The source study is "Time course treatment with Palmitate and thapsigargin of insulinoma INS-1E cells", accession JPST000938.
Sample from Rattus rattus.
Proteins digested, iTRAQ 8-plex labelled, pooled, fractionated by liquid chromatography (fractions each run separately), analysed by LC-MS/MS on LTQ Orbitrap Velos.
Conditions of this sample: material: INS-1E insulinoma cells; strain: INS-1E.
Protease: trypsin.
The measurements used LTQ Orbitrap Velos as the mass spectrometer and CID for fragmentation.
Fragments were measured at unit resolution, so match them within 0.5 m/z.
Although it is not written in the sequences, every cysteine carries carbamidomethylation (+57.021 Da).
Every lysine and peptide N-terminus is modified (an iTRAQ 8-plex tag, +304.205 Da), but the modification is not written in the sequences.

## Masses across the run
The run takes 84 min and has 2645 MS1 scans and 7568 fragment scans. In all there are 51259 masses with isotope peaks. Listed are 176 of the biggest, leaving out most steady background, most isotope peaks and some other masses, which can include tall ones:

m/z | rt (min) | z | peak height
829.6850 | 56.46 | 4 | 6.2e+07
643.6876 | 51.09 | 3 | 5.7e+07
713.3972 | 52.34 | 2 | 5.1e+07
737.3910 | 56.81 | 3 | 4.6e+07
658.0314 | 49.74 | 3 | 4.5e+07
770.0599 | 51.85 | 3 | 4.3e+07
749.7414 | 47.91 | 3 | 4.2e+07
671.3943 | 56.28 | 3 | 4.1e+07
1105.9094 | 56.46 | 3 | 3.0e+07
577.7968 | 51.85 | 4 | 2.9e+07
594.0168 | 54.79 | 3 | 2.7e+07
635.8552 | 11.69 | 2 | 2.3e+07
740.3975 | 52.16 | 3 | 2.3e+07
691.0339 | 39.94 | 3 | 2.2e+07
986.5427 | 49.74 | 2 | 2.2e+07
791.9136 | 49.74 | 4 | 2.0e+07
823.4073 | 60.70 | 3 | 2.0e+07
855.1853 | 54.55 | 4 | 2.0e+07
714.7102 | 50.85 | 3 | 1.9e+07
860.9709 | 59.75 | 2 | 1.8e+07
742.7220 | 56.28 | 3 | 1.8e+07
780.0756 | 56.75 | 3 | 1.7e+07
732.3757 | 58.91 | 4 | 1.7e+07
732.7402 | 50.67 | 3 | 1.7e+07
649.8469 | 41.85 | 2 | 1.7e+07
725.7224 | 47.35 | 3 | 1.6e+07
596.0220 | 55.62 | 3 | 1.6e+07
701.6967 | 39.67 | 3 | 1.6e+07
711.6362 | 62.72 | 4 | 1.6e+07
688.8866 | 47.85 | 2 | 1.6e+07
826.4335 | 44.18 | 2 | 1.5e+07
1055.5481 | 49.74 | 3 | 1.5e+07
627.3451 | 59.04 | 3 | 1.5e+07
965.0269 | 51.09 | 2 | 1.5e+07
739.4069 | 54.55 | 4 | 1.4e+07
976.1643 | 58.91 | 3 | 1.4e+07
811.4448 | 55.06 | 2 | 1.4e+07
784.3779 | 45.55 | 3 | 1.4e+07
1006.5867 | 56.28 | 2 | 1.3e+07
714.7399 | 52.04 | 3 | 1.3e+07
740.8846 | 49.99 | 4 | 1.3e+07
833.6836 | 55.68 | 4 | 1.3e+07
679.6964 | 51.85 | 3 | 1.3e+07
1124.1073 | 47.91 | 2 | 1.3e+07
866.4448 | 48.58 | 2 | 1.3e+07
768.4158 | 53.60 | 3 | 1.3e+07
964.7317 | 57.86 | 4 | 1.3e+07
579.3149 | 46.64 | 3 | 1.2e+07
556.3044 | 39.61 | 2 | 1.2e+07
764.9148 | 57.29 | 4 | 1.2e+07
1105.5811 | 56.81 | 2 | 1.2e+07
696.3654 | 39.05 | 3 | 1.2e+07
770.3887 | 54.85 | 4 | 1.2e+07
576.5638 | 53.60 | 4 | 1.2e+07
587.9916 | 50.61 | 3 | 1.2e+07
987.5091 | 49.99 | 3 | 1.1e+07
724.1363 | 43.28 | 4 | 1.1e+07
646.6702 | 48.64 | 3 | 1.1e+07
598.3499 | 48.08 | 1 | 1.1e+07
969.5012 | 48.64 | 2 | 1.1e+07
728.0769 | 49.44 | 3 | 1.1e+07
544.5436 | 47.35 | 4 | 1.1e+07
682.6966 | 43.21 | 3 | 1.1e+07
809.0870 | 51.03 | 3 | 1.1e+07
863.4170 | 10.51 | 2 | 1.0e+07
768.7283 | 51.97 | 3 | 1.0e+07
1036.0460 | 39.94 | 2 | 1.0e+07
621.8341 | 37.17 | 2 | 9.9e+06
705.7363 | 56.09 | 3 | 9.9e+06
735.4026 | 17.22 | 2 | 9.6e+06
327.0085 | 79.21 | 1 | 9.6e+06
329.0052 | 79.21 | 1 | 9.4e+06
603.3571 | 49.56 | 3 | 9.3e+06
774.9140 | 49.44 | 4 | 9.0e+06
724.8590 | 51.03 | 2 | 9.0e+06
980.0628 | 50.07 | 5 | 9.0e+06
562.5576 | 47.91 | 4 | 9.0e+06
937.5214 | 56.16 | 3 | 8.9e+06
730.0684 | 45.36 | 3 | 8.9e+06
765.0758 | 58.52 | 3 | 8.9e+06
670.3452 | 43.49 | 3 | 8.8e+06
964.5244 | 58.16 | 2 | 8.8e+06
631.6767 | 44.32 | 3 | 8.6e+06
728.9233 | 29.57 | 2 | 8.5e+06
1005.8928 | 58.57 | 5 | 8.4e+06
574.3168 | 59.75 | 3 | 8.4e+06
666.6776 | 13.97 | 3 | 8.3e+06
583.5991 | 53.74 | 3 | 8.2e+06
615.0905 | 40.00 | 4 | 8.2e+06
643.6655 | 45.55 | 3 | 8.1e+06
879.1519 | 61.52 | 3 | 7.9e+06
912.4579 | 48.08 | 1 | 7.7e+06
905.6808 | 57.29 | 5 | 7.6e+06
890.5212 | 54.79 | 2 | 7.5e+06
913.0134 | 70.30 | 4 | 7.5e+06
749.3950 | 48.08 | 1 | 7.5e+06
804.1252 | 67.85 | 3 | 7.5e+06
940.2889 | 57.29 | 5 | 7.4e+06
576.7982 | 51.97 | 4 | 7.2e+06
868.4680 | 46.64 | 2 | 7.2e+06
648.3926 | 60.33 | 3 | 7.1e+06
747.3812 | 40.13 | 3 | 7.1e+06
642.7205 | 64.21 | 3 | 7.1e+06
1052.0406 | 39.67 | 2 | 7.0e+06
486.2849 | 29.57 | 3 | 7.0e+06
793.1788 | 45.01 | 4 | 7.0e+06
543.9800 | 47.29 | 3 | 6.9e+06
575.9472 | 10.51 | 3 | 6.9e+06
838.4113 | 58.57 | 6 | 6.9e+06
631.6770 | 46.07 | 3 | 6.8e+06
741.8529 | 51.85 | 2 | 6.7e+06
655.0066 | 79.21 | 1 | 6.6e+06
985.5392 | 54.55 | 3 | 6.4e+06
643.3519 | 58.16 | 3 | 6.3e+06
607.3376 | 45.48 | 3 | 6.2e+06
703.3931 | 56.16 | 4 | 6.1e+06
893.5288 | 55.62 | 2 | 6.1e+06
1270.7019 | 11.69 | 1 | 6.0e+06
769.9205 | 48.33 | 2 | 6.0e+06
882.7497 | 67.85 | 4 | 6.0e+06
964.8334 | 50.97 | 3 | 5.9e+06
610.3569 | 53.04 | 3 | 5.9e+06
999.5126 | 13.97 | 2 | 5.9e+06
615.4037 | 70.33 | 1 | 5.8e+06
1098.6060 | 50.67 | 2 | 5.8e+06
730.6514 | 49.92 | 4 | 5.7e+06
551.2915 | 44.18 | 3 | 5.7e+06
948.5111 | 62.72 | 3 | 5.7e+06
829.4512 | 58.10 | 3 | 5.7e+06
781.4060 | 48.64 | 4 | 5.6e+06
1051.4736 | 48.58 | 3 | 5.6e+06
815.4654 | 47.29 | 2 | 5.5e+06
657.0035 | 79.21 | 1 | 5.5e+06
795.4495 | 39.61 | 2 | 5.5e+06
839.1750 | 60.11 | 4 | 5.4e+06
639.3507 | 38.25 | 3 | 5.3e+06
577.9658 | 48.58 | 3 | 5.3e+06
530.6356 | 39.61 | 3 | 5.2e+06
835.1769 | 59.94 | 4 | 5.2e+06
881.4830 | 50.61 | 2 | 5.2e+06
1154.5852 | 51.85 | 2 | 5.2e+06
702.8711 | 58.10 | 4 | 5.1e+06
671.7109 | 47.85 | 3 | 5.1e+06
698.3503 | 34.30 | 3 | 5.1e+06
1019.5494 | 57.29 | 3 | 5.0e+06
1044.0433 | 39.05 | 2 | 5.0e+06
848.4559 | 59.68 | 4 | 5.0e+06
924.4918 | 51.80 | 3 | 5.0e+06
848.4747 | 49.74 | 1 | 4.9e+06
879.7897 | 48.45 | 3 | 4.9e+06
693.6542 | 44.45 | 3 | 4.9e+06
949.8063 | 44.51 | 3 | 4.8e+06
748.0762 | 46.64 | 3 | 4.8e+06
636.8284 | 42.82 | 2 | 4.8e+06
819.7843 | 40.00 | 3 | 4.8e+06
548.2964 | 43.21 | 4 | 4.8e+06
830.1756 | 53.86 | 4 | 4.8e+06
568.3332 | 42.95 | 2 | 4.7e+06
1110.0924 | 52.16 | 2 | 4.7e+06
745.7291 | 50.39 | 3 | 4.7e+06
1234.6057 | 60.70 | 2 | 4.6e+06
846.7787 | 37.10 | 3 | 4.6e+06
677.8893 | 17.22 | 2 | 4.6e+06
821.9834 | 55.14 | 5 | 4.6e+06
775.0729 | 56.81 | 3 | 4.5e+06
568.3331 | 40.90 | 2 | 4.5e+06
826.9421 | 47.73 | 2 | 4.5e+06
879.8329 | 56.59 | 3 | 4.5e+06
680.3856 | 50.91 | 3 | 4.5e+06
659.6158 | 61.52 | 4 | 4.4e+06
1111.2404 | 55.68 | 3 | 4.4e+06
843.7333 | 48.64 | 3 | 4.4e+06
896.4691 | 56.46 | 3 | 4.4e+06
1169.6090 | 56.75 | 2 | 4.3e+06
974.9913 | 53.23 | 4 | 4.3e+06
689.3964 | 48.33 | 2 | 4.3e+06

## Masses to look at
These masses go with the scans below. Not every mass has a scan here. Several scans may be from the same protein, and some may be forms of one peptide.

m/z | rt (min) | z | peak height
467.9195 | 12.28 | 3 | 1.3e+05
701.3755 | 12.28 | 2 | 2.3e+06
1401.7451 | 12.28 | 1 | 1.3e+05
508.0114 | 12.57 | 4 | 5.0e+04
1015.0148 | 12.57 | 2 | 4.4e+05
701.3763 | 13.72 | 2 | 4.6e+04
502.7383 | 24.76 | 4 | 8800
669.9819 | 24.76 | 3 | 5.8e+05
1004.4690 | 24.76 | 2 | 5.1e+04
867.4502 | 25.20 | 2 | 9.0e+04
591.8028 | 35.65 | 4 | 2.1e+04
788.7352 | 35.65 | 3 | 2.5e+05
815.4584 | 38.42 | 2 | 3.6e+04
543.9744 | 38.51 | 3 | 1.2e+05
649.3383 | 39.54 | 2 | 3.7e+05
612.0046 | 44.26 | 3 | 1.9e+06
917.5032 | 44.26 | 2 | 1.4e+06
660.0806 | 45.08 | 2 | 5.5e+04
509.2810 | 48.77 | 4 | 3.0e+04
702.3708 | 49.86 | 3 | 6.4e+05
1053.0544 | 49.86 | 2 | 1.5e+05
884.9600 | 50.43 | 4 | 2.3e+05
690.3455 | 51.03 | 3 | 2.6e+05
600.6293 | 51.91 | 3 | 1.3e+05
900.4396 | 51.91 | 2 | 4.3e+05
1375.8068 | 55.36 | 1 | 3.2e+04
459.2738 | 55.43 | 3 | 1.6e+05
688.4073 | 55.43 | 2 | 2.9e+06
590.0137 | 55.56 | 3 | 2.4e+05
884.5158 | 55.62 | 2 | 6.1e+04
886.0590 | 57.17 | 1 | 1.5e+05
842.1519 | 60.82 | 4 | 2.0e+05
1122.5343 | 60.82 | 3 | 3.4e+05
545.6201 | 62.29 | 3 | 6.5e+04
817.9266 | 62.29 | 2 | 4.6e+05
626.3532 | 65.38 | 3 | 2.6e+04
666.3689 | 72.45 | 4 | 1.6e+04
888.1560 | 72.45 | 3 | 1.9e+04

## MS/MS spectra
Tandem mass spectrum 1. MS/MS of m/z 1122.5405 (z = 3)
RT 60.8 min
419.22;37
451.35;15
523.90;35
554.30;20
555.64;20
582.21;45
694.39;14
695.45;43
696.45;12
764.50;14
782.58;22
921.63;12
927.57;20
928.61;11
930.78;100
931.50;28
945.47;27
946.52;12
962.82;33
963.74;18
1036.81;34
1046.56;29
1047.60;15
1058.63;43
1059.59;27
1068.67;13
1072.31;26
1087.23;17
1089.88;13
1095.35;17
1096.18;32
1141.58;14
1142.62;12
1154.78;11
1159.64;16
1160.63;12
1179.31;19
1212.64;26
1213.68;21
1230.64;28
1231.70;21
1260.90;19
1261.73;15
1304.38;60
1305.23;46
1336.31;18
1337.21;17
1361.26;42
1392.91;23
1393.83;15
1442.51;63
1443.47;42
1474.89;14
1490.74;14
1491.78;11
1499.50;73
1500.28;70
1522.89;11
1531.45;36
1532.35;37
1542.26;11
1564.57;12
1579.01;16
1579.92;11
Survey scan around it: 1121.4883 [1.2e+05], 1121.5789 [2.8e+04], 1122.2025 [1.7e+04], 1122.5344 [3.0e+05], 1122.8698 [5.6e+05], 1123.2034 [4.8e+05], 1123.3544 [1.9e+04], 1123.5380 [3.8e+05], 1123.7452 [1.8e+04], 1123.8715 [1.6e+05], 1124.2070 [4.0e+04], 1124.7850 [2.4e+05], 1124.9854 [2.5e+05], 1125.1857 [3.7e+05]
Putative peptide: NYLSYLTAPDYSAFETDIM(ox)RNEFER
ID confidence: 0.90
Source protein: Pre-mRNA-splicing factor SPF27 (Bcas2, F7F5E6, Rattus norvegicus)
Fragment ions: 419.22 = b1, 451.35 = y3, 554.30 = a2, 582.21 = b2, 694.39 = y5, 695.45 = b3, 696.45 = b3 iso1, 782.58 = b4, 945.47 = b5, 946.52 = b5 iso1, 962.82 = y15^2, 1058.63 = b6, 1059.59 = b6 iso1, 1068.67 = y17^2, 1141.58 = b7-H2O, 1154.78 = y19^2, 1159.64 = b7, 1160.63 = b7 iso1, 1212.64 = b8-H2O, 1213.68 = b8-H2O iso1, 1230.64 = b8, 1231.70 = b8 iso1, 1336.31 = y22^2, 1392.91 = y23^2, 1442.51 = b10, 1443.47 = b10 iso1, 1522.89 = b23-H2O^2, 1531.45 = b23^2

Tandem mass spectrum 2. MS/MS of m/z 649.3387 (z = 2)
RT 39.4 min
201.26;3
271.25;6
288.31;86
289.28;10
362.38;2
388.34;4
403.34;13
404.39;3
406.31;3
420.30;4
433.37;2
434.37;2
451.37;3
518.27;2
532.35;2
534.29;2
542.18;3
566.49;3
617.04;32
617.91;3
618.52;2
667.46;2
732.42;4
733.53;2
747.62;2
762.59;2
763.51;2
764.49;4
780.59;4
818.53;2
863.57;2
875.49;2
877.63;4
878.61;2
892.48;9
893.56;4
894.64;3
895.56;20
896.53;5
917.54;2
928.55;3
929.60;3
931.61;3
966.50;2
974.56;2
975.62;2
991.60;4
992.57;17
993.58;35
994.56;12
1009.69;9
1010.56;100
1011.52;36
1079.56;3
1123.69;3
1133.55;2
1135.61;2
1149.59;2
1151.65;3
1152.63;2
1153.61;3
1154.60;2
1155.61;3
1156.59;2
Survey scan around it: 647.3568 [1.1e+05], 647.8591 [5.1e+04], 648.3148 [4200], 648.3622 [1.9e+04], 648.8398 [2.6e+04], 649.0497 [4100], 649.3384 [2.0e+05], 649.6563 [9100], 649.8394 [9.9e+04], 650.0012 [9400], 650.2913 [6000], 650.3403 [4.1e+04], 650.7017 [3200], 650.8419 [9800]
Putative peptide: TCTLDDLR
ID confidence: 0.99
Source protein: Vacuolar protein sorting 13 homolog C (Vps13c, A0A8I5ZMR7, Rattus norvegicus)
Fragment ions: 271.25 = y2-NH3, 288.31 = y2, 403.34 = y3, 404.39 = y3 iso1, 406.31 = b1, 518.27 = y4, 566.49 = b2, 667.46 = b3, 732.42 = y6, 733.53 = y6 iso1, 762.59 = b4-H2O, 780.59 = b4, 875.49 = y7-NH3, 877.63 = b5-H2O, 878.61 = b5-H2O iso1, 892.48 = y7, 893.56 = y7 iso1, 895.56 = b5, 896.53 = b5 iso1, 992.57 = b6-H2O, 1010.56 = b6, 1011.52 = b6 iso1, 1123.69 = b7

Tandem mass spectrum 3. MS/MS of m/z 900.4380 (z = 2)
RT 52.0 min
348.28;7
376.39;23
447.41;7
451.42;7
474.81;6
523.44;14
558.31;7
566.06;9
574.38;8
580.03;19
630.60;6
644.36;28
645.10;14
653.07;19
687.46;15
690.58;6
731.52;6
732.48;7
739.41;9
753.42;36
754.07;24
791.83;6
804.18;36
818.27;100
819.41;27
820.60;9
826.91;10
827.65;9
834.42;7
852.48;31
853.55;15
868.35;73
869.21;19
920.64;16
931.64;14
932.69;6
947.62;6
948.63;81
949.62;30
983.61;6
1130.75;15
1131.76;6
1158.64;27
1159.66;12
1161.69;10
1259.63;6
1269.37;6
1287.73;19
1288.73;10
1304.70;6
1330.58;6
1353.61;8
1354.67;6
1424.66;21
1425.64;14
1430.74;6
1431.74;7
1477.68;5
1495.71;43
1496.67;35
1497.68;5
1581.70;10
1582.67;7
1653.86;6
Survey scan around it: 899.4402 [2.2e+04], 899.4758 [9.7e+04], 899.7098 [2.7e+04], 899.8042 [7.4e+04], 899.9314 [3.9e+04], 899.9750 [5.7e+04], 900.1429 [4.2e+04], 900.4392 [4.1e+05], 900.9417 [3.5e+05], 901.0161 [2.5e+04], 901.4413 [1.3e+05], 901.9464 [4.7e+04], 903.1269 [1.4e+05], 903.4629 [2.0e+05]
Putative peptide: AASREEPIEW(diox)EF
ID confidence: 0.90
Source protein: Homeobox protein cut-like 1 (Cux1, P53565, Rattus norvegicus)
Fragment ions: 348.28 = a1, 376.39 = b1, 447.41 = b2, 474.81 = b6^2, 523.44 = b7^2, 580.03 = b8^2, 644.36 = b9^2, 690.58 = b4, 753.42 = b10^2, 818.27 = b11^2, 834.42 = y6-H2O, 852.48 = y6, 853.55 = y6 iso1, 920.64 = a6, 931.64 = b6-NH3, 932.69 = b6-NH3 iso1, 948.63 = b6, 949.62 = b6 iso1, 1130.75 = a8, 1158.64 = b8, 1159.66 = b8 iso1, 1287.73 = b9, 1288.73 = b9 iso1, 1353.61 = y10, 1354.67 = y10 iso1, 1424.66 = y11, 1425.64 = y11 iso1

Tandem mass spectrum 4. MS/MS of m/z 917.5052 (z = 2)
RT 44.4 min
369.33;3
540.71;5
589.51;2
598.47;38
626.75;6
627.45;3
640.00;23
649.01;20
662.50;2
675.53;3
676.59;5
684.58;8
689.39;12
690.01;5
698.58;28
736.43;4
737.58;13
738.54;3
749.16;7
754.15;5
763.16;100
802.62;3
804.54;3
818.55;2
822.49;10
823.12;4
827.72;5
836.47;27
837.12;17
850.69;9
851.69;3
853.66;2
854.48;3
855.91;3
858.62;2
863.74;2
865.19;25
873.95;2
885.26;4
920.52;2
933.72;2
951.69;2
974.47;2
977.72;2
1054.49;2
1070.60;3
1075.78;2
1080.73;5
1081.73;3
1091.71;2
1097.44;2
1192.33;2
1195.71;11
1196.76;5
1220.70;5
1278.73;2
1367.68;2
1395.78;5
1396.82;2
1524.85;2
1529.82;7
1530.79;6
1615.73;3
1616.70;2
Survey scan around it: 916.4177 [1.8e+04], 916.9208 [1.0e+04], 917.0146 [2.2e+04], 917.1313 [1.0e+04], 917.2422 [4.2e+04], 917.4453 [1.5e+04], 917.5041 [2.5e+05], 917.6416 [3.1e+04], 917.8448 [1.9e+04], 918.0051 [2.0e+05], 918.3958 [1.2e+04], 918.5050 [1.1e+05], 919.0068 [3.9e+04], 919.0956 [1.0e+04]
Putative peptide: KITEDTVEFGS
ID confidence: 0.99
Source protein: ATP-binding cassette sub-family D member 3 (Abcd3, P16970, Rattus norvegicus)
Fragment ions: 598.47 = b5^2, 640.00 = b6-H2O^2, 649.01 = b6^2, 689.39 = b7-H2O^2, 698.58 = b7^2, 736.43 = y7-H2O, 737.58 = b1, 738.54 = b1 iso1, 763.16 = b8^2, 822.49 = a2, 836.47 = b9^2, 850.69 = b2, 851.69 = b2 iso1, 865.19 = b10^2 or y8-H2O, 933.72 = b3-H2O, 951.69 = b3, 1080.73 = b4, 1081.73 = b4 iso1, 1195.71 = b5, 1196.76 = b5 iso1, 1278.73 = b6-H2O, 1395.78 = b7, 1396.82 = b7 iso1, 1524.85 = b8

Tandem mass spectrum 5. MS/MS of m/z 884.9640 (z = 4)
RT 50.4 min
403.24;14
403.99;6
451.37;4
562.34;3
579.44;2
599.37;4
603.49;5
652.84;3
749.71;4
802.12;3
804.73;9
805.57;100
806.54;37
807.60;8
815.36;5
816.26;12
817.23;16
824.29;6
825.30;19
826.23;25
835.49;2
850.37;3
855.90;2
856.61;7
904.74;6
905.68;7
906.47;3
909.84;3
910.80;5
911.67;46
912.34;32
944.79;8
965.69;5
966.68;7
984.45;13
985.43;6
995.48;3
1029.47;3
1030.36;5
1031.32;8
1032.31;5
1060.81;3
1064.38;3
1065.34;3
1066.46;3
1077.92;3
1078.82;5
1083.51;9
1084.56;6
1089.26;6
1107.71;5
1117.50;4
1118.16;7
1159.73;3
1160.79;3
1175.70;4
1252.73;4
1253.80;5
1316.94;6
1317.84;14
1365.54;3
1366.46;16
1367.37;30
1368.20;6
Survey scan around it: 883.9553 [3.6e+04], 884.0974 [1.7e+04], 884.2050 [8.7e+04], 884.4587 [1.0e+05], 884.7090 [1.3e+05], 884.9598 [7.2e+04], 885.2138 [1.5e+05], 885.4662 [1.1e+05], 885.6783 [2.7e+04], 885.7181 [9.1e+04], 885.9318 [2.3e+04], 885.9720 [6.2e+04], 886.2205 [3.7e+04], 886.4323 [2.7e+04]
Putative peptide: unknown

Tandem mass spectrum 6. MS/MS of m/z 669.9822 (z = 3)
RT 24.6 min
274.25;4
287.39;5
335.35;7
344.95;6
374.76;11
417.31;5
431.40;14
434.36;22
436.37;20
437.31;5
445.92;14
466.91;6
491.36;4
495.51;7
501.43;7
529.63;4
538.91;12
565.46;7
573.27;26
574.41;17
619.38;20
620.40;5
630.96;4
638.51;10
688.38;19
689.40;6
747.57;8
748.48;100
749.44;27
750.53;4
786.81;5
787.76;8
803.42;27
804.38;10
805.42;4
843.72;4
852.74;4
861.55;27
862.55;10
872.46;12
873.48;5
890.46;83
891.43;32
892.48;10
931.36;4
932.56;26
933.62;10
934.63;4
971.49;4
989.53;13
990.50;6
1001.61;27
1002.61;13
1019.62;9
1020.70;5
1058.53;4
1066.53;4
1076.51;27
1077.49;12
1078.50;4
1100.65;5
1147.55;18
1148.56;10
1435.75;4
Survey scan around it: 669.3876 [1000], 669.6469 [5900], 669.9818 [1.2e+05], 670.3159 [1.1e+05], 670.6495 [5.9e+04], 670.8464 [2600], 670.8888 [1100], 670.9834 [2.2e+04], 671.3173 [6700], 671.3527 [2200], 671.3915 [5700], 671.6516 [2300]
Putative peptide: EGQEIASVSDDHTCR
ID confidence: 0.99
Source protein: Nucleoporin 37 (Nup37, A0A8I6GDJ4, Rattus norvegicus)
Fragment ions: 287.39 = y4^2, 335.35 = y2, 344.95 = y5^2, 374.76 = b4^2, 431.40 = b5^2, 434.36 = b1, 436.37 = y3, 437.31 = y3 iso1, 445.92 = y7^2, 491.36 = b2, 495.51 = y8^2, 501.43 = b7-H2O^2, 538.91 = y9^2, 565.46 = y10-H2O^2, 573.27 = y4, 619.38 = b3, 620.40 = b3 iso1, 630.96 = y11^2, 688.38 = y5, 689.40 = y5 iso1, 748.48 = b4, 749.44 = b4 iso1, 803.42 = y6, 804.38 = y6 iso1, 861.55 = b5, 862.55 = b5 iso1, 872.46 = y7-H2O, 873.48 = y7-H2O iso1, 890.46 = y7, 891.43 = y7 iso1, 932.56 = b6, 933.62 = b6 iso1, 971.49 = y8-H2O, 989.53 = y8, 990.50 = y8 iso1, 1001.61 = b7-H2O, 1002.61 = b7-H2O iso1, 1019.62 = b7, 1020.70 = b7 iso1, 1058.53 = y9-H2O, 1076.51 = y9, 1077.49 = y9 iso1, 1100.65 = b8-H2O, 1147.55 = y10, 1148.56 = y10 iso1, 1435.75 = b11

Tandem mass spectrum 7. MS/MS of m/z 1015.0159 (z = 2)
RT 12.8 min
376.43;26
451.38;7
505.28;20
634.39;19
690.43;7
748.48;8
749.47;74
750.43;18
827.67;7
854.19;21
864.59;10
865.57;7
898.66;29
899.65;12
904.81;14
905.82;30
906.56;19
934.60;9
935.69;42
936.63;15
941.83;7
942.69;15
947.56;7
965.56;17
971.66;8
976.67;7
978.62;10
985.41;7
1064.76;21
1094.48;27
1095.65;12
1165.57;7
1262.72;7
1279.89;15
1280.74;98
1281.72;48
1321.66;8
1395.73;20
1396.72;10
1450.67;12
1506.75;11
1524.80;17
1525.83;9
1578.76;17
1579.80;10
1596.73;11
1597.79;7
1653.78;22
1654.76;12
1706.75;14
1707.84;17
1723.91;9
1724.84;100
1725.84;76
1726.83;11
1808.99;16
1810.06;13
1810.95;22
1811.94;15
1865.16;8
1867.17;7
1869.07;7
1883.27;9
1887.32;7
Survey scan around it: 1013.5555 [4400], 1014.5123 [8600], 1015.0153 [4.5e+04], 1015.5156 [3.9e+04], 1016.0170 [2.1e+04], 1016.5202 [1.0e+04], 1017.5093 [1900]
Putative peptide: AEEDSEEAREQK
ID confidence: 0.99
Source protein: Hsp90 co-chaperone Cdc37 (Cdc37, Q63692, Rattus norvegicus)
Fragment ions: 376.43 = b1, 451.38 = y1, 505.28 = b2, 634.39 = b3, 690.43 = y3-H2O, 749.47 = b4, 750.43 = b4 iso1, 827.67 = y11^2, 864.59 = y4, 935.69 = y5, 936.63 = y5 iso1, 947.56 = b6-H2O, 965.56 = b6, 1064.76 = y6, 1094.48 = b7, 1095.65 = b7 iso1, 1165.57 = b8, 1262.72 = y8-H2O, 1280.74 = y8, 1281.72 = y8 iso1, 1321.66 = b9, 1395.73 = y9, 1396.72 = y9 iso1, 1450.67 = b10, 1506.75 = y10-H2O, 1524.80 = y10, 1525.83 = y10 iso1, 1578.76 = b11, 1579.80 = b11 iso1, 1653.78 = y11, 1654.76 = y11 iso1

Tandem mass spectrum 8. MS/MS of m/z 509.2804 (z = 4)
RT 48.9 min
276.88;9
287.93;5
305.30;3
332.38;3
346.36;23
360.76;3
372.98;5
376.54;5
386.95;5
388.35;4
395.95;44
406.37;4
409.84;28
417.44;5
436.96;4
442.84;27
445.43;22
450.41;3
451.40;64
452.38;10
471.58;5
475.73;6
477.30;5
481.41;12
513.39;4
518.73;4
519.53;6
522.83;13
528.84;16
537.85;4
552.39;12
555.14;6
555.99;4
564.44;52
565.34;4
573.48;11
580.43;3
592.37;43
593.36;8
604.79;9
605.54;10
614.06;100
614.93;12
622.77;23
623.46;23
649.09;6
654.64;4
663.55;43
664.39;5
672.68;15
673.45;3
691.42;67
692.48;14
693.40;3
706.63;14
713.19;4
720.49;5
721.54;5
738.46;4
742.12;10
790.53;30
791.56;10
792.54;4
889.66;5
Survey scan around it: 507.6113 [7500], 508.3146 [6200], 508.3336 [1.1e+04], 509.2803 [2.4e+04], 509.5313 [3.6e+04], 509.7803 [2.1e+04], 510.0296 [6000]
Putative peptide: TADVVVM(ox)M(ox)LDATK
ID confidence: 0.99
Source protein: Developmentally-regulated GTP-binding protein 2 (Drg2, A6HF46, Rattus norvegicus)
Fragment ions: 276.88 = y2^2, 395.95 = b5^2, 406.37 = b1, 445.43 = b6^2, 451.40 = y1, 452.38 = y1 iso1, 477.30 = b2, 552.39 = y2, 564.44 = a3, 573.48 = y7^2, 592.37 = b3 or b8^2, 614.06 = y8-H2O^2, 622.77 = y8^2, 623.46 = y3, 672.68 = y9^2, 691.42 = b4, 692.48 = b4 iso1, 706.63 = b10^2, 720.49 = y4-H2O, 738.46 = y4, 742.12 = b11^2, 790.53 = b5, 791.56 = b5 iso1, 889.66 = b6

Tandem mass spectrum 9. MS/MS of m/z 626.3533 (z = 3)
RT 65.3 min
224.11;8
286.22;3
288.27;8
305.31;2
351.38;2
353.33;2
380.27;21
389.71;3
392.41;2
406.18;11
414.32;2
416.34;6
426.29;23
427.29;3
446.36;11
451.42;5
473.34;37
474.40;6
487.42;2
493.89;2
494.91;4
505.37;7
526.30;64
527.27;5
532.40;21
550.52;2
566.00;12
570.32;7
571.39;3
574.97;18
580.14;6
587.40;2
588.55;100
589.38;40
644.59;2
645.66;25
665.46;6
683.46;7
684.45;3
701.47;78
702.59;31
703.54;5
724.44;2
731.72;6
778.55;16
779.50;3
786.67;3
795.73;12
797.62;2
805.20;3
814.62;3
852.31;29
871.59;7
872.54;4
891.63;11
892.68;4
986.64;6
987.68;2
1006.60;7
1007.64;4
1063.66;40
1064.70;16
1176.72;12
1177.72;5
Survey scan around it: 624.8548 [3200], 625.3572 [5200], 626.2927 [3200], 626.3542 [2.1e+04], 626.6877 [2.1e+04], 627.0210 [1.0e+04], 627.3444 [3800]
Putative peptide: SLCLLDGILDGQIR
ID confidence: 0.99
Source protein: Polyamine deacetylase HDAC10 (Hdac10, Q569C4, Rattus norvegicus)
Fragment ions: 288.27 = y2, 351.38 = y6^2, 392.41 = b1, 416.34 = y3, 446.36 = b5^2, 473.34 = y4, 474.40 = y4 iso1, 487.42 = b2-H2O, 493.89 = y9^2, 505.37 = b2, 532.40 = b7^2, 550.52 = y10^2, 570.32 = y5-H2O, 588.55 = y5, 589.38 = y5 iso1, 645.66 = b9^2, 665.46 = b3, 683.46 = y6-H2O, 701.47 = y6, 702.59 = y6 iso1, 778.55 = b4, 779.50 = b4 iso1, 795.73 = b12^2, 814.62 = y7, 852.31 = b13^2, 871.59 = y8, 872.54 = y8 iso1, 891.63 = b5, 892.68 = b5 iso1, 986.64 = y9, 987.68 = y9 iso1, 1006.60 = b6, 1007.64 = b6 iso1, 1063.66 = b7, 1064.70 = b7 iso1, 1176.72 = b8, 1177.72 = b8 iso1

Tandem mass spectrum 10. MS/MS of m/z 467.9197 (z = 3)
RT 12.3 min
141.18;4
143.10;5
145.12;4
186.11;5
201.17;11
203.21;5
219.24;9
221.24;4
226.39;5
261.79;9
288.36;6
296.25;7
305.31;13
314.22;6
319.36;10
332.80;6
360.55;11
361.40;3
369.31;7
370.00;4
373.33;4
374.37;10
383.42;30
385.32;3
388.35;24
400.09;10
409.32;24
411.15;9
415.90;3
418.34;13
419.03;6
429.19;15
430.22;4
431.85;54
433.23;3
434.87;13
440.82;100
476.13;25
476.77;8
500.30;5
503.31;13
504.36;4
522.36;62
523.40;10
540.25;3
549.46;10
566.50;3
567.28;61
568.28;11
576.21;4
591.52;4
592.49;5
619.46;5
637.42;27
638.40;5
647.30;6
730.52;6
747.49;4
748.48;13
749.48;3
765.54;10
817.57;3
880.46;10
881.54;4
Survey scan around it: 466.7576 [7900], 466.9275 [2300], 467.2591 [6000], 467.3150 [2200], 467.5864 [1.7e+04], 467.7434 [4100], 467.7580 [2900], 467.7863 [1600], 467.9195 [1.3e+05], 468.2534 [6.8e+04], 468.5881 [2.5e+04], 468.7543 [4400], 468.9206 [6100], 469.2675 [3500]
Putative peptide: M(ox)DPTDAK
ID confidence: 0.99
Source protein: Hsp90 co-chaperone Cdc37 (Cdc37, Q63692, Rattus norvegicus)
Fragment ions: 261.79 = y2^2, 319.36 = y3^2, 370.00 = y4^2, 374.37 = b4-H2O^2, 383.42 = b4^2, 409.32 = y5-H2O^2, 418.34 = y5^2, 431.85 = b5-H2O^2, 440.82 = b5^2, 476.13 = y6^2 or b6^2, 522.36 = y2, 523.40 = y2 iso1, 567.28 = b2, 568.28 = b2 iso1, 619.46 = y3-H2O, 637.42 = y3, 638.40 = y3 iso1, 765.54 = b4, 880.46 = b5, 881.54 = b5 iso1

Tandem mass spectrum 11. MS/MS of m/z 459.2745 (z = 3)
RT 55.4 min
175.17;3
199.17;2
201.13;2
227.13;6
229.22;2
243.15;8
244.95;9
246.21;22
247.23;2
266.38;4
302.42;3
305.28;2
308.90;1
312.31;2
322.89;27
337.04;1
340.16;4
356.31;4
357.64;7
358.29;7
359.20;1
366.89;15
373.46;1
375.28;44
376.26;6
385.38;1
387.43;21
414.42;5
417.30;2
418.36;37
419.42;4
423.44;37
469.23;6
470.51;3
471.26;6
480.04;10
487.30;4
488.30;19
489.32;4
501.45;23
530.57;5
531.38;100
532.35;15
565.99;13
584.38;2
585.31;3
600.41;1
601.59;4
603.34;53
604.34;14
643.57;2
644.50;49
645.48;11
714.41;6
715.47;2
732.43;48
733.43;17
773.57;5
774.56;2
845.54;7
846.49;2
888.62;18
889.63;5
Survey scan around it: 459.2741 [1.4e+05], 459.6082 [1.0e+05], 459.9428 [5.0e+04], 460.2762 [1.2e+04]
Putative peptide: LLIEDLEAR
ID confidence: 0.99
Source protein: NADH dehydrogenase [ubiquinone] 1 alpha subcomplex subunit 13 (Yjefn3, A0ABK0LD16, Rattus norvegicus)
Fragment ions: 175.17 = y1, 244.95 = y4^2, 246.21 = y2, 302.42 = y5^2, 322.89 = b3^2, 366.89 = y6^2, 375.28 = y3, 376.26 = y3 iso1, 387.43 = b4^2, 418.36 = b1, 419.42 = b1 iso1, 423.44 = y7^2, 480.04 = y8^2, 488.30 = y4, 489.32 = y4 iso1, 501.45 = b6^2, 531.38 = b2, 532.35 = b2 iso1, 565.99 = b7^2, 585.31 = y5-H2O, 601.59 = b8^2, 603.34 = y5, 604.34 = y5 iso1, 644.50 = b3, 645.48 = b3 iso1, 714.41 = y6-H2O, 715.47 = y6-H2O iso1, 732.43 = y6, 733.43 = y6 iso1, 773.57 = b4, 774.56 = b4 iso1, 845.54 = y7, 846.49 = y7 iso1, 888.62 = b5, 889.63 = b5 iso1

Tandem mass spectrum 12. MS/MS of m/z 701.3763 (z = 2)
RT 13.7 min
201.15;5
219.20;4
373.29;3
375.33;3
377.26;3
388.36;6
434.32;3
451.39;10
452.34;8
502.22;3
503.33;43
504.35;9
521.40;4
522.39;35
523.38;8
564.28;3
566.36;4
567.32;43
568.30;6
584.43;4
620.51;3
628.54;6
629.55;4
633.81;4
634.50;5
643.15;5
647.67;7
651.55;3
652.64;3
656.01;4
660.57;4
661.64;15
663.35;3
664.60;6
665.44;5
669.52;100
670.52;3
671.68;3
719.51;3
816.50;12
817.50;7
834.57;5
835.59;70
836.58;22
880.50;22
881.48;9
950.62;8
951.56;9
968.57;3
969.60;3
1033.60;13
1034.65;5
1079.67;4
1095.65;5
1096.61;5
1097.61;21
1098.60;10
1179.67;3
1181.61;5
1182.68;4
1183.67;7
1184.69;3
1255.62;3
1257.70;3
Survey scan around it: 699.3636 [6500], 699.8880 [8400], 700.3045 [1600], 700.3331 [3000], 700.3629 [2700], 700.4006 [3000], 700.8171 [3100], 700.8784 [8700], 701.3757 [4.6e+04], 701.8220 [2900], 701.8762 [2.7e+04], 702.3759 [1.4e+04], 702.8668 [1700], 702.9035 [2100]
Same neutral mass as scan 10, at another charge. The peaks in common include that scan's b2, b5 and y2.
Putative peptide: M(ox)DPTDAK
ID confidence: 0.98
Source protein: Hsp90 co-chaperone Cdc37 (Cdc37, Q63692, Rattus norvegicus)
Fragment ions: 434.32 = y1-NH3, 451.39 = y1, 452.34 = b1, 522.39 = y2, 523.38 = y2 iso1, 567.32 = b2, 568.30 = b2 iso1, 620.51 = y3-NH3, 835.59 = y5, 836.58 = y5 iso1, 880.50 = b5, 881.48 = b5 iso1, 950.62 = y6, 951.56 = b6

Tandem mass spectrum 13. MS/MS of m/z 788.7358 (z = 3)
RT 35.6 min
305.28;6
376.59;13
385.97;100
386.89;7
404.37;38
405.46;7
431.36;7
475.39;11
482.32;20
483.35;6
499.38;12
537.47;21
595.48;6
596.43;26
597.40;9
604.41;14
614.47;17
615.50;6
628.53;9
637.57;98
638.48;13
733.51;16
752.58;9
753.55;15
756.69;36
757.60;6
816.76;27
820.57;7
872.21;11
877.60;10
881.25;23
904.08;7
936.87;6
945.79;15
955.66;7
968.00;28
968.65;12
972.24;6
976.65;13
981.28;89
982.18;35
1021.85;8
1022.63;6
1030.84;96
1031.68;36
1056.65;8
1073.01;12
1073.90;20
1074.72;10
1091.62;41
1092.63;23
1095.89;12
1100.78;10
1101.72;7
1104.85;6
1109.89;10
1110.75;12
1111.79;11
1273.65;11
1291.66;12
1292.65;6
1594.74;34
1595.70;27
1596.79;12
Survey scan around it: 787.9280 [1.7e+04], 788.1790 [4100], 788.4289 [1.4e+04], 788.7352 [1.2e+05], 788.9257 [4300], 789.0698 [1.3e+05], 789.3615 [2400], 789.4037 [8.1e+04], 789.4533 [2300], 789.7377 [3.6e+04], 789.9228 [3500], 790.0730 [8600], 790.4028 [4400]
Putative peptide: VAEESGVDAETSDGTLPARR
ID confidence: 0.99
Source protein: P-type phospholipid transporter (Abca1, A0A8I5ZLK5, Rattus norvegicus)
Fragment ions: 385.97 = y7^2, 404.37 = b1, 405.46 = b1 iso1, 475.39 = b2, 482.32 = y4-NH3, 483.35 = y4-NH3 iso1, 499.38 = y4, 537.47 = y10^2, 595.48 = y5-NH3, 604.41 = b3, 628.53 = y12-H2O^2, 637.57 = y12^2, 733.51 = b4, 752.58 = y7-H2O, 753.55 = y7-NH3, 816.76 = y16^2, 820.57 = b5, 872.21 = y17-H2O^2, 877.60 = b6, 881.25 = y17^2, 945.79 = y18^2, 955.66 = y9-NH3, 972.24 = y19-H2O^2, 976.65 = b7, 981.28 = y19^2, 1056.65 = y10-NH3, 1091.62 = b8, 1092.63 = b8 iso1, 1095.89 = b19^2, 1273.65 = y12 or b10-H2O, 1291.66 = b10, 1292.65 = b10 iso1, 1594.74 = b13, 1595.70 = b13 iso1

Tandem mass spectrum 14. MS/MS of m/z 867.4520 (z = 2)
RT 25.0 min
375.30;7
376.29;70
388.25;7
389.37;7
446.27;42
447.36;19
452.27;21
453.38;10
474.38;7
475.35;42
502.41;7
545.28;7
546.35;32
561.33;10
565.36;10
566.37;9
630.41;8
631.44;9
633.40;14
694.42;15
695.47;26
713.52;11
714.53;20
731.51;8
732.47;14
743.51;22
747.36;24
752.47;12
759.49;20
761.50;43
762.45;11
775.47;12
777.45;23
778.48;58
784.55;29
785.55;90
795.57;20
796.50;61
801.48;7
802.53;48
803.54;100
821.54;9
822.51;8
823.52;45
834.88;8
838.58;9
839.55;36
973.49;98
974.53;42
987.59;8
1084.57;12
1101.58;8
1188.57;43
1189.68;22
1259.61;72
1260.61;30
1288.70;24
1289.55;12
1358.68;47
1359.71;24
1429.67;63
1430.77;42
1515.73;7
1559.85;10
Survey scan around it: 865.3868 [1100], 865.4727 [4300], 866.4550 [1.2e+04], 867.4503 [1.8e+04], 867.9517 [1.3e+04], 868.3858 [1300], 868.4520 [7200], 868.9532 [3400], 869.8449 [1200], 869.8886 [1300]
Putative peptide: AVASQPESVDAAER
ID confidence: 0.99
Source protein: 4'-phosphopantetheine phosphatase (Pank4, Q923S8, Rattus norvegicus)
Fragment ions: 375.30 = y3, 376.29 = b1, 446.27 = y4, 475.35 = b2, 546.35 = b3, 561.33 = y5, 630.41 = y12^2, 633.40 = b4, 743.51 = b5-H2O, 747.36 = y7, 761.50 = b5, 762.45 = b5 iso1, 973.49 = y9, 974.53 = y9 iso1, 987.59 = b7, 1084.57 = y10-NH3, 1101.58 = y10, 1188.57 = y11, 1189.68 = y11 iso1, 1259.61 = y12, 1260.61 = y12 iso1, 1288.70 = b10, 1289.55 = b10 iso1, 1358.68 = y13, 1559.85 = b13

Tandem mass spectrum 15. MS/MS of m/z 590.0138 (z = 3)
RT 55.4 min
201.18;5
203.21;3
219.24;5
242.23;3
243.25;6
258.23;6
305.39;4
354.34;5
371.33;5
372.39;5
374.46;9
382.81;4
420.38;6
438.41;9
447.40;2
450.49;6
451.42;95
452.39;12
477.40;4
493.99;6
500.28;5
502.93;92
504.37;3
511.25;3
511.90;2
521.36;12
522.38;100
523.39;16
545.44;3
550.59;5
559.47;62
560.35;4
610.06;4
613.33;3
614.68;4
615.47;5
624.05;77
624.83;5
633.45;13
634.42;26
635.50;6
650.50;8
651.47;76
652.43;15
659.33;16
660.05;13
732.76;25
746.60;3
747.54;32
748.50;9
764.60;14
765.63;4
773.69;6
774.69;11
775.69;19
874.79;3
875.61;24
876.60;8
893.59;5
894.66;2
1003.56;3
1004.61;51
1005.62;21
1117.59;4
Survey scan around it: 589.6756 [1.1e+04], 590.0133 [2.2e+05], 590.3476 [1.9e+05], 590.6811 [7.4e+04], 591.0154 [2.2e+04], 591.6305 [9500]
Putative peptide: DTLLQELEAK
ID confidence: 0.99
Source protein: GRIP and coiled-coil domain-containing protein 2 (Gcc2, D3ZZL9, Rattus norvegicus)
Fragment ions: 374.46 = b4^2, 382.81 = y4^2, 420.38 = b1, 438.41 = b5^2 or y5-H2O^2, 447.40 = y5^2, 451.42 = y1, 452.39 = y1 iso1, 502.93 = b6^2, 521.36 = b2, 522.38 = y2, 523.39 = y2 iso1, 559.47 = b7^2, 624.05 = b8^2, 633.45 = y3-H2O, 634.42 = b3, 635.50 = b3 iso1, 650.50 = b9-H2O^2, 651.47 = y3, 652.43 = y3 iso1, 659.33 = b9^2, 746.60 = y4-H2O, 747.54 = b4, 748.50 = b4 iso1, 764.60 = y4, 765.63 = y4 iso1, 875.61 = b5, 893.59 = y5, 894.66 = y5 iso1, 1004.61 = b6, 1005.62 = b6 iso1

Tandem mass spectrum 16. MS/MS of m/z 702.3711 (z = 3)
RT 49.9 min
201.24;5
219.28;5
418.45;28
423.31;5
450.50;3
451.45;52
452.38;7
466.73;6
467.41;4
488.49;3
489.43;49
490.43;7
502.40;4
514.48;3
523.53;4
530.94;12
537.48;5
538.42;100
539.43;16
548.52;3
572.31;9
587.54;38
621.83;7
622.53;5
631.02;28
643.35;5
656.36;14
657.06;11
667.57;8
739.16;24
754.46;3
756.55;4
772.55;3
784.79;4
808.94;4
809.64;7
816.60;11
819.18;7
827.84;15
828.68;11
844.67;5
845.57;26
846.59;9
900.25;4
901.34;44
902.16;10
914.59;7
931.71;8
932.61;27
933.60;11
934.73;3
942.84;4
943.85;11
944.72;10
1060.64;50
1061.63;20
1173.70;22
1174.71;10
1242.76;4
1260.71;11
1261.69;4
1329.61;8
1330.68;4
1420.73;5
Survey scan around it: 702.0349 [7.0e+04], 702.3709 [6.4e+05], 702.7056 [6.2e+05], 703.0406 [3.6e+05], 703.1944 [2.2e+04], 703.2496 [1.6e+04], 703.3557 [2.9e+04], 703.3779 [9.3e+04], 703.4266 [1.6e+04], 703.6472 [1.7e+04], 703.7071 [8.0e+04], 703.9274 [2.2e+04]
Putative peptide: LAPTEDELSCFSK
ID confidence: 0.99
Source protein: Activating transcription factor 7 interacting protein (Atf7ip, A0A8I5ZNS2, Rattus norvegicus)
Fragment ions: 418.45 = b1, 423.31 = y4^2, 451.45 = y1, 452.38 = y1 iso1, 489.43 = b2, 490.43 = b2 iso1, 514.48 = y6-H2O^2, 523.53 = y6^2, 530.94 = b7^2, 538.42 = y2, 539.43 = y2 iso1, 587.54 = b8^2, 631.02 = b9^2, 667.57 = y3-H2O, 808.94 = y11^2, 816.60 = b5, 819.18 = b12-H2O^2, 827.84 = b12^2, 844.67 = y12^2, 845.57 = y4, 846.59 = y4 iso1, 914.59 = y5-H2O, 931.71 = b6, 932.61 = y5, 933.60 = y5 iso1, 1060.64 = b7, 1061.63 = b7 iso1, 1173.70 = b8, 1242.76 = b9-H2O, 1260.71 = b9, 1261.69 = b9 iso1, 1420.73 = b10

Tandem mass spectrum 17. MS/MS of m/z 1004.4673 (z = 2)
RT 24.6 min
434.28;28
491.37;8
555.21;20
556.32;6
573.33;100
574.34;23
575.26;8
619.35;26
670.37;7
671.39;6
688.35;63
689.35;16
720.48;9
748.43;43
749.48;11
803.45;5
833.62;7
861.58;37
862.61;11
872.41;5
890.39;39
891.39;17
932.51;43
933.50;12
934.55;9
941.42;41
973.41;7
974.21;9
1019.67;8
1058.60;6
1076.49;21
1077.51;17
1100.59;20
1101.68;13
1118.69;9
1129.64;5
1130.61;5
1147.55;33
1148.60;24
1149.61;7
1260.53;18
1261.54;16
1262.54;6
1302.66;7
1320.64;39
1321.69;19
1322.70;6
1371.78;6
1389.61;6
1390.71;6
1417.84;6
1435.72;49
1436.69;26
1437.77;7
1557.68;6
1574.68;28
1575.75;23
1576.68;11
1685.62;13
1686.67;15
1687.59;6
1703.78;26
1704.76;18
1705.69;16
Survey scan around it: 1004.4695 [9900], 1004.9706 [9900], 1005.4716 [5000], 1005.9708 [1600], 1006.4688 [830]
Same neutral mass as scan 6, at another charge and at about the same time. Recurring here: that scan's b7, b11, y4, y5, y6, y7, y9 and y10.
Putative peptide: EGQEIASVSDDHTCR
ID confidence: 0.99
Source protein: Nucleoporin 37 (Nup37, A0A8I6GDJ4, Rattus norvegicus)
Fragment ions: 434.28 = b1, 491.37 = b2, 555.21 = y4-H2O, 573.33 = y4, 574.34 = y4 iso1, 619.35 = b3, 670.37 = y5-H2O, 688.35 = y5, 689.35 = y5 iso1, 720.48 = a4, 748.43 = b4, 749.48 = b4 iso1, 803.45 = y6, 833.62 = a5, 861.58 = b5, 862.61 = b5 iso1, 872.41 = y7-H2O, 890.39 = y7, 891.39 = y7 iso1, 932.51 = b6, 933.50 = b6 iso1, 1019.67 = b7, 1058.60 = y9-H2O, 1076.49 = y9, 1077.51 = y9 iso1, 1100.59 = b8-H2O, 1101.68 = b8-H2O iso1, 1118.69 = b8, 1129.64 = y10-H2O, 1147.55 = y10, 1148.60 = y10 iso1, 1260.53 = y11, 1261.54 = y11 iso1, 1302.66 = b10-H2O, 1320.64 = b10, 1321.69 = b10 iso1, 1371.78 = y12-H2O, 1389.61 = y12, 1390.71 = y12 iso1, 1417.84 = b11-H2O, 1435.72 = b11, 1436.69 = b11 iso1, 1557.68 = y14-NH3, 1574.68 = y14, 1575.75 = y14 iso1

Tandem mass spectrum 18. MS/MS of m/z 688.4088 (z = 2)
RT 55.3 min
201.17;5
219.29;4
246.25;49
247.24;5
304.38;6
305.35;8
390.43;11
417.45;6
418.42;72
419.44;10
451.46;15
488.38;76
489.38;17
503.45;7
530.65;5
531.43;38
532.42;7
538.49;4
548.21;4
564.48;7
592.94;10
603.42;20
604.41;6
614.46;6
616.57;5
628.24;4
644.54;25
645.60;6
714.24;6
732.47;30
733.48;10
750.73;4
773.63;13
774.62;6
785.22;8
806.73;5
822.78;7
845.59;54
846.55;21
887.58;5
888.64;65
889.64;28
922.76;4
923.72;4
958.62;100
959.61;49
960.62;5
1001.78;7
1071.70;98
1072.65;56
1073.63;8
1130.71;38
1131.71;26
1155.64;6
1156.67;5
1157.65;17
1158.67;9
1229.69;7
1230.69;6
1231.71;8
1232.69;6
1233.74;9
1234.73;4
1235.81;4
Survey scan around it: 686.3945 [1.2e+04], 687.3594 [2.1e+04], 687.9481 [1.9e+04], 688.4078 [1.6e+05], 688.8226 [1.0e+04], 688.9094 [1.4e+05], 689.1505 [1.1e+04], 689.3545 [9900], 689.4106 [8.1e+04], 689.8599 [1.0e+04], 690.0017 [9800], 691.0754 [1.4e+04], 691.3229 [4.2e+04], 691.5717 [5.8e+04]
Same neutral mass as scan 11, in a different charge state and at about the same time. Shared peaks include scan 11's b3, b4, b5, y2, y4, y5, y6 and y7.
Putative peptide: LLIEDLEAR
ID confidence: 0.99
Source protein: NADH dehydrogenase [ubiquinone] 1 alpha subcomplex subunit 13 (Yjefn3, A0ABK0LD16, Rattus norvegicus)
Fragment ions: 246.25 = y2, 390.43 = a1, 418.42 = b1, 419.44 = b1 iso1, 488.38 = y4, 489.38 = y4 iso1, 503.45 = a2, 531.43 = b2, 532.42 = b2 iso1, 603.42 = y5, 604.41 = y5 iso1, 616.57 = a3, 644.54 = b3, 645.60 = b3 iso1, 732.47 = y6, 733.48 = y6 iso1, 773.63 = b4, 774.62 = b4 iso1, 845.59 = y7, 846.55 = y7 iso1, 888.64 = b5, 889.64 = b5 iso1, 958.62 = y8, 959.61 = y8 iso1, 1001.78 = b6, 1130.71 = b7, 1131.71 = b7 iso1

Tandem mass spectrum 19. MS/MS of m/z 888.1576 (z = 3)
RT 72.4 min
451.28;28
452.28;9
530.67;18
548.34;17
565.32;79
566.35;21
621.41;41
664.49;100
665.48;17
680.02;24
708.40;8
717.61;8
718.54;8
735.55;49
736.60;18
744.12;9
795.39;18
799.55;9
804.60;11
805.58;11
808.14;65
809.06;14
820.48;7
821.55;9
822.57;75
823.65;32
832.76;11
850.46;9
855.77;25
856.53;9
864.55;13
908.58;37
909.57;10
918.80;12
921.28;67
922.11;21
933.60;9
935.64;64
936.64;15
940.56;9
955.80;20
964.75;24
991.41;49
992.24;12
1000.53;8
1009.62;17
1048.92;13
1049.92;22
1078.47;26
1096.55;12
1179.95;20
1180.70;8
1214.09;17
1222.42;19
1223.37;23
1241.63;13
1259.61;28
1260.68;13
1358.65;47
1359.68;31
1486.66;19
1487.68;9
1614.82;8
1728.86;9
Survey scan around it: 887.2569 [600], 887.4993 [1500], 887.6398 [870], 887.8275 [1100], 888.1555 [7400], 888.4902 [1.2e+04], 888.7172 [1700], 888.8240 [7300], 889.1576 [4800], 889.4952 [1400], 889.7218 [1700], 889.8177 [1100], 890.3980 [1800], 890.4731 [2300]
Putative peptide: M(ox)DDLLTSYVQQILSAVNK
ID confidence: 0.99
Source protein: Unconventional myosin-VIIb (Myo7b, F1M885, Rattus norvegicus)
Fragment ions: 451.28 = y1, 548.34 = y2-NH3, 565.32 = y2, 566.35 = y2 iso1, 664.49 = y3, 665.48 = y3 iso1, 680.02 = b9^2, 735.55 = y4, 736.60 = y4 iso1, 744.12 = b10^2, 795.39 = b4, 804.60 = y5-H2O, 805.58 = y5-NH3, 808.14 = b11^2, 822.57 = y5, 823.65 = y5 iso1, 855.77 = b12-H2O^2, 864.55 = b12^2, 908.58 = b5, 909.57 = b5 iso1, 921.28 = b13^2, 935.64 = y6, 936.64 = y6 iso1, 955.80 = b14-H2O^2, 964.75 = b14^2, 991.41 = y15^2, 1009.62 = b6, 1048.92 = y16^2 or y7, 1049.92 = b16^2, 1096.55 = b7, 1241.63 = b8-H2O, 1259.61 = b8, 1260.68 = b8 iso1, 1358.65 = b9, 1359.68 = b9 iso1, 1486.66 = b10, 1487.68 = b10 iso1, 1614.82 = b11

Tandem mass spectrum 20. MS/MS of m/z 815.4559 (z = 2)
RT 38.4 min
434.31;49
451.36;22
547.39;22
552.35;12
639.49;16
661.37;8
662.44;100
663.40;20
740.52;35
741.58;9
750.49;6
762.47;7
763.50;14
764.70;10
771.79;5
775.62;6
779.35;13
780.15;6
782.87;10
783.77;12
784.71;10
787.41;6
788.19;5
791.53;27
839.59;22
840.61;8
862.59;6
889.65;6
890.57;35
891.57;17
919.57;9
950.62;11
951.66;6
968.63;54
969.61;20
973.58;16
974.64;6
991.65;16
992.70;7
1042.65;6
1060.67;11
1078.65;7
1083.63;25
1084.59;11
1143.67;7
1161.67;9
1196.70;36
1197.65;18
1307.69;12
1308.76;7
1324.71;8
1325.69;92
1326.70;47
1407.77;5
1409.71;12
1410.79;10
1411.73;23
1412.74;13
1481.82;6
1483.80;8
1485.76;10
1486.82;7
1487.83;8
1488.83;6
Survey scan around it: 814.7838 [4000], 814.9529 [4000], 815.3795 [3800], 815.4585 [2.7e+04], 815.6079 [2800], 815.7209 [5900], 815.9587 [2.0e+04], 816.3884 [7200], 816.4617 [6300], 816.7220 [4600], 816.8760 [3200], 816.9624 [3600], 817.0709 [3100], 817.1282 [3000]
Putative peptide: ELDEVTSTK
ID confidence: 0.99
Source protein: GRIP and coiled-coil domain-containing protein 2 (Gcc2, D3ZZL9, Rattus norvegicus)
Fragment ions: 434.31 = b1, 451.36 = y1, 547.39 = b2, 552.35 = y2, 639.49 = y3, 662.44 = b3, 663.40 = b3 iso1, 740.52 = y4, 741.58 = y4 iso1, 763.50 = a4, 791.53 = b4, 839.59 = y5, 840.61 = y5 iso1, 862.59 = a5, 890.57 = b5, 891.57 = b5 iso1, 950.62 = y6-H2O, 968.63 = y6, 969.61 = y6 iso1, 973.58 = b6-H2O, 974.64 = b6-H2O iso1, 991.65 = b6, 992.70 = b6 iso1, 1060.67 = b7-H2O, 1078.65 = b7, 1083.63 = y7, 1084.59 = y7 iso1, 1161.67 = b8-H2O, 1196.70 = y8, 1197.65 = y8 iso1

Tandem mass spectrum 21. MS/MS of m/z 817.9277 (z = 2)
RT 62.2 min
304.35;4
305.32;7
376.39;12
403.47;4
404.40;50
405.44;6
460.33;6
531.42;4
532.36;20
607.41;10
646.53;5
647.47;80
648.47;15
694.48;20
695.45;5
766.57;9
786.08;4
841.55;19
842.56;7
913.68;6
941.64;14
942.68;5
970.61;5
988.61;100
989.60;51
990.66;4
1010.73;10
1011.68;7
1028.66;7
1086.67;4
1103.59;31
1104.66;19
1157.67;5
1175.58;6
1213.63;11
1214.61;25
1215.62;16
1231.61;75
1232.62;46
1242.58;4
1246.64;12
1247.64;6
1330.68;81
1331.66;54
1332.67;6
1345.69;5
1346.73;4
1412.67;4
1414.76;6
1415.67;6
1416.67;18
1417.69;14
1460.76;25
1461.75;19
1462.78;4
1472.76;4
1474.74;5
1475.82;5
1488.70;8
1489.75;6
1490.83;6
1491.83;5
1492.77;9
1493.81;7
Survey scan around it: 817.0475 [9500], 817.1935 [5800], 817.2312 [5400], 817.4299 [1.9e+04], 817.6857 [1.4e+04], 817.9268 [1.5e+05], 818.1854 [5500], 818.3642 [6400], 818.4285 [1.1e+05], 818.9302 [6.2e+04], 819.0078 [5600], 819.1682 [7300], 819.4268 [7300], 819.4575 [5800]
Putative peptide: VQDFFSFAVDR
ID confidence: 0.99
Source protein: Dedicator of cytokinesis 11 (Dock11, A0A0G2JV16, Rattus norvegicus)
Fragment ions: 304.35 = y5^2, 376.39 = a1, 404.40 = b1, 405.44 = b1 iso1, 460.33 = y4, 532.36 = b2, 607.41 = y5, 647.47 = b3, 648.47 = b3 iso1, 694.48 = y6, 695.45 = y6 iso1, 766.57 = a4, 841.55 = y7, 842.56 = y7 iso1, 913.68 = a5, 941.64 = b5, 942.68 = b5 iso1, 970.61 = y8-H2O, 988.61 = y8, 989.60 = y8 iso1, 1010.73 = b6-H2O, 1028.66 = b6, 1086.67 = y9-NH3, 1103.59 = y9, 1104.66 = y9 iso1, 1157.67 = b7-H2O, 1175.58 = b7, 1213.63 = y10-H2O, 1214.61 = y10-NH3, 1215.62 = y10-NH3 iso1, 1231.61 = y10, 1232.62 = y10 iso1, 1246.64 = b8, 1247.64 = b8 iso1, 1345.69 = b9, 1346.73 = b9 iso1, 1460.76 = b10, 1461.75 = b10 iso1

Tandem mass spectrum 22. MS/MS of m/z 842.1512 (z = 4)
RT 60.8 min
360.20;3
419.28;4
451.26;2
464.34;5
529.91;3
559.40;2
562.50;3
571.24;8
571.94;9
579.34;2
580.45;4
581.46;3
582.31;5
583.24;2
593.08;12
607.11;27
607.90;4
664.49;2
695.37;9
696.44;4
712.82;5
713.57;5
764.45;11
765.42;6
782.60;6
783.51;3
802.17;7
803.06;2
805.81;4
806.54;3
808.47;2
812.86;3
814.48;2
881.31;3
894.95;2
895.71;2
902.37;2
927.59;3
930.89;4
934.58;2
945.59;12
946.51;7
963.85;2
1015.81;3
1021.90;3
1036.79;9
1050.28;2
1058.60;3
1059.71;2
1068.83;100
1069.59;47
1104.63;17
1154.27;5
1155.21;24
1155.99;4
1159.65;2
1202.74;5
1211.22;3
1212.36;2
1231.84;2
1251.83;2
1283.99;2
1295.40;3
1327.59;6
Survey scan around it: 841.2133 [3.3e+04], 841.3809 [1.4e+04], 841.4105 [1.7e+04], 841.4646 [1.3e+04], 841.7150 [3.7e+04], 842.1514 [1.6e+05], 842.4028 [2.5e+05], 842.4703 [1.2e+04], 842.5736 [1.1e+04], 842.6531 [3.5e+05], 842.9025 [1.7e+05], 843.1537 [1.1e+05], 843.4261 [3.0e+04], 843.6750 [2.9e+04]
Same neutral mass as scan 1, in a different charge state and at about the same time. Recurring here: scan 1's b2, b3, b4, b5, b6, b7, y3 and y17^2.
Putative peptide: NYLSYLTAPDYSAFETDIM(ox)RNEFER
ID confidence: 0.99
Source protein: Pre-mRNA-splicing factor SPF27 (Bcas2, F7F5E6, Rattus norvegicus)
Fragment ions: 419.28 = b1, 451.26 = y3, 582.31 = b2, 583.24 = b2 iso1, 695.37 = b3, 696.44 = b3 iso1, 764.45 = b4-H2O, 782.60 = b4, 783.51 = b4 iso1, 945.59 = b5, 946.51 = b5 iso1, 1058.60 = b6, 1059.71 = b6 iso1, 1068.83 = y17^2, 1159.65 = b7, 1211.22 = y20^2

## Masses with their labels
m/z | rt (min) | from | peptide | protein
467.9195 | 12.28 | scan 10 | M(ox)DPTDAK | Cdc37
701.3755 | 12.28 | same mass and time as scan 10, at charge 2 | M(ox)DPTDAK | Cdc37
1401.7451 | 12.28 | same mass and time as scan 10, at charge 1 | M(ox)DPTDAK | Cdc37
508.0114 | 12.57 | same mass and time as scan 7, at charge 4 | AEEDSEEAREQK | Cdc37
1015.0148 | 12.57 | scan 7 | AEEDSEEAREQK | Cdc37
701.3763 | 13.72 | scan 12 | M(ox)DPTDAK | Cdc37
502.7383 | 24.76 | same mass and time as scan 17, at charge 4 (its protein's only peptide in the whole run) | EGQEIASVSDDHTCR | Nup37 (rests on one peptide)
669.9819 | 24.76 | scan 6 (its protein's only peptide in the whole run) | EGQEIASVSDDHTCR | Nup37 (rests on one peptide)
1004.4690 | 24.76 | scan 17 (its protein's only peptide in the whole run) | EGQEIASVSDDHTCR | Nup37 (rests on one peptide)
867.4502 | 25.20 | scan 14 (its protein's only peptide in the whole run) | AVASQPESVDAAER | Pank4 (rests on one peptide)
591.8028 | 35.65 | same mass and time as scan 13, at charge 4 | VAEESGVDAETSDGTLPARR | Abca1
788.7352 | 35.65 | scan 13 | VAEESGVDAETSDGTLPARR | Abca1
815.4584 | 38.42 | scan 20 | ELDEVTSTK | Gcc2
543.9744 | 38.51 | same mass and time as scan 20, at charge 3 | ELDEVTSTK | Gcc2
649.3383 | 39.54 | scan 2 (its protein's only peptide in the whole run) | TCTLDDLR | Vps13c (rests on one peptide)
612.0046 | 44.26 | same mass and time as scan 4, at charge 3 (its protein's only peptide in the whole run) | KITEDTVEFGS | Abcd3 (rests on one peptide)
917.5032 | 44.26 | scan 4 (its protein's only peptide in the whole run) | KITEDTVEFGS | Abcd3 (rests on one peptide)
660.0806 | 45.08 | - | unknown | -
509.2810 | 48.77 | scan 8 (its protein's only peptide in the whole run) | TADVVVM(ox)M(ox)LDATK | Drg2 (rests on one peptide)
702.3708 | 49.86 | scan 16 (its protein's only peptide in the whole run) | LAPTEDELSCFSK | Atf7ip (rests on one peptide)
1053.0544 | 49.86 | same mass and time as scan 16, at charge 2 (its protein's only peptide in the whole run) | LAPTEDELSCFSK | Atf7ip (rests on one peptide)
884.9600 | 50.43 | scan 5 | unknown | -
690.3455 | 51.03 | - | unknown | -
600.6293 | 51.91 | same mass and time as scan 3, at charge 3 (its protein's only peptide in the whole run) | AASREEPIEW(diox)EF | Cux1 (rests on one peptide)
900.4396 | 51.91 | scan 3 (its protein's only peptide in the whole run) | AASREEPIEW(diox)EF | Cux1 (rests on one peptide)
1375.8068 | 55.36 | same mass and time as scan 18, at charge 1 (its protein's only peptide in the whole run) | LLIEDLEAR | Yjefn3 (rests on one peptide)
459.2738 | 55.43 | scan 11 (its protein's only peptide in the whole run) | LLIEDLEAR | Yjefn3 (rests on one peptide)
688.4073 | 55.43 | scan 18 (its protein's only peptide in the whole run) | LLIEDLEAR | Yjefn3 (rests on one peptide)
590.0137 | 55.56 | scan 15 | DTLLQELEAK | Gcc2
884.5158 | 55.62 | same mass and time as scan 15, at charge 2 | DTLLQELEAK | Gcc2
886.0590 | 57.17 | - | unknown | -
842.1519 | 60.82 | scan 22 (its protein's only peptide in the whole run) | NYLSYLTAPDYSAFETDIM(ox)RNEFER | Bcas2 (rests on one peptide)
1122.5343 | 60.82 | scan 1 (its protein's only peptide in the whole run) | NYLSYLTAPDYSAFETDIM(ox)RNEFER | Bcas2 (rests on one peptide)
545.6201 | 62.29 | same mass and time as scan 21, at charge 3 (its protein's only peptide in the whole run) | VQDFFSFAVDR | Dock11 (rests on one peptide)
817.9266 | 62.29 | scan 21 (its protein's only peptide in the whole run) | VQDFFSFAVDR | Dock11 (rests on one peptide)
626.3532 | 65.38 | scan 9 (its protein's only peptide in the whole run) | SLCLLDGILDGQIR | Hdac10 (rests on one peptide)
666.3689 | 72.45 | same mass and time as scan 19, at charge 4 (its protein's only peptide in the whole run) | M(ox)DDLLTSYVQQILSAVNK | Myo7b (rests on one peptide)
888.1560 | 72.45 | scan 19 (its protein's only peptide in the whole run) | M(ox)DDLLTSYVQQILSAVNK | Myo7b (rests on one peptide)

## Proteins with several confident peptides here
- Scans 7, 10 and 12: 2 peptides of Hsp90 co-chaperone Cdc37 (Cdc37, Q63692, Rattus norvegicus). These scans cover residues 137-148 and 325-331 of its 379 residues.
- Scans 15 and 20: 2 peptides of GRIP and coiled-coil domain-containing protein 2 (Gcc2, D3ZZL9, Rattus norvegicus). These scans cover residues 573-582 and 836-844 of its 1679 residues.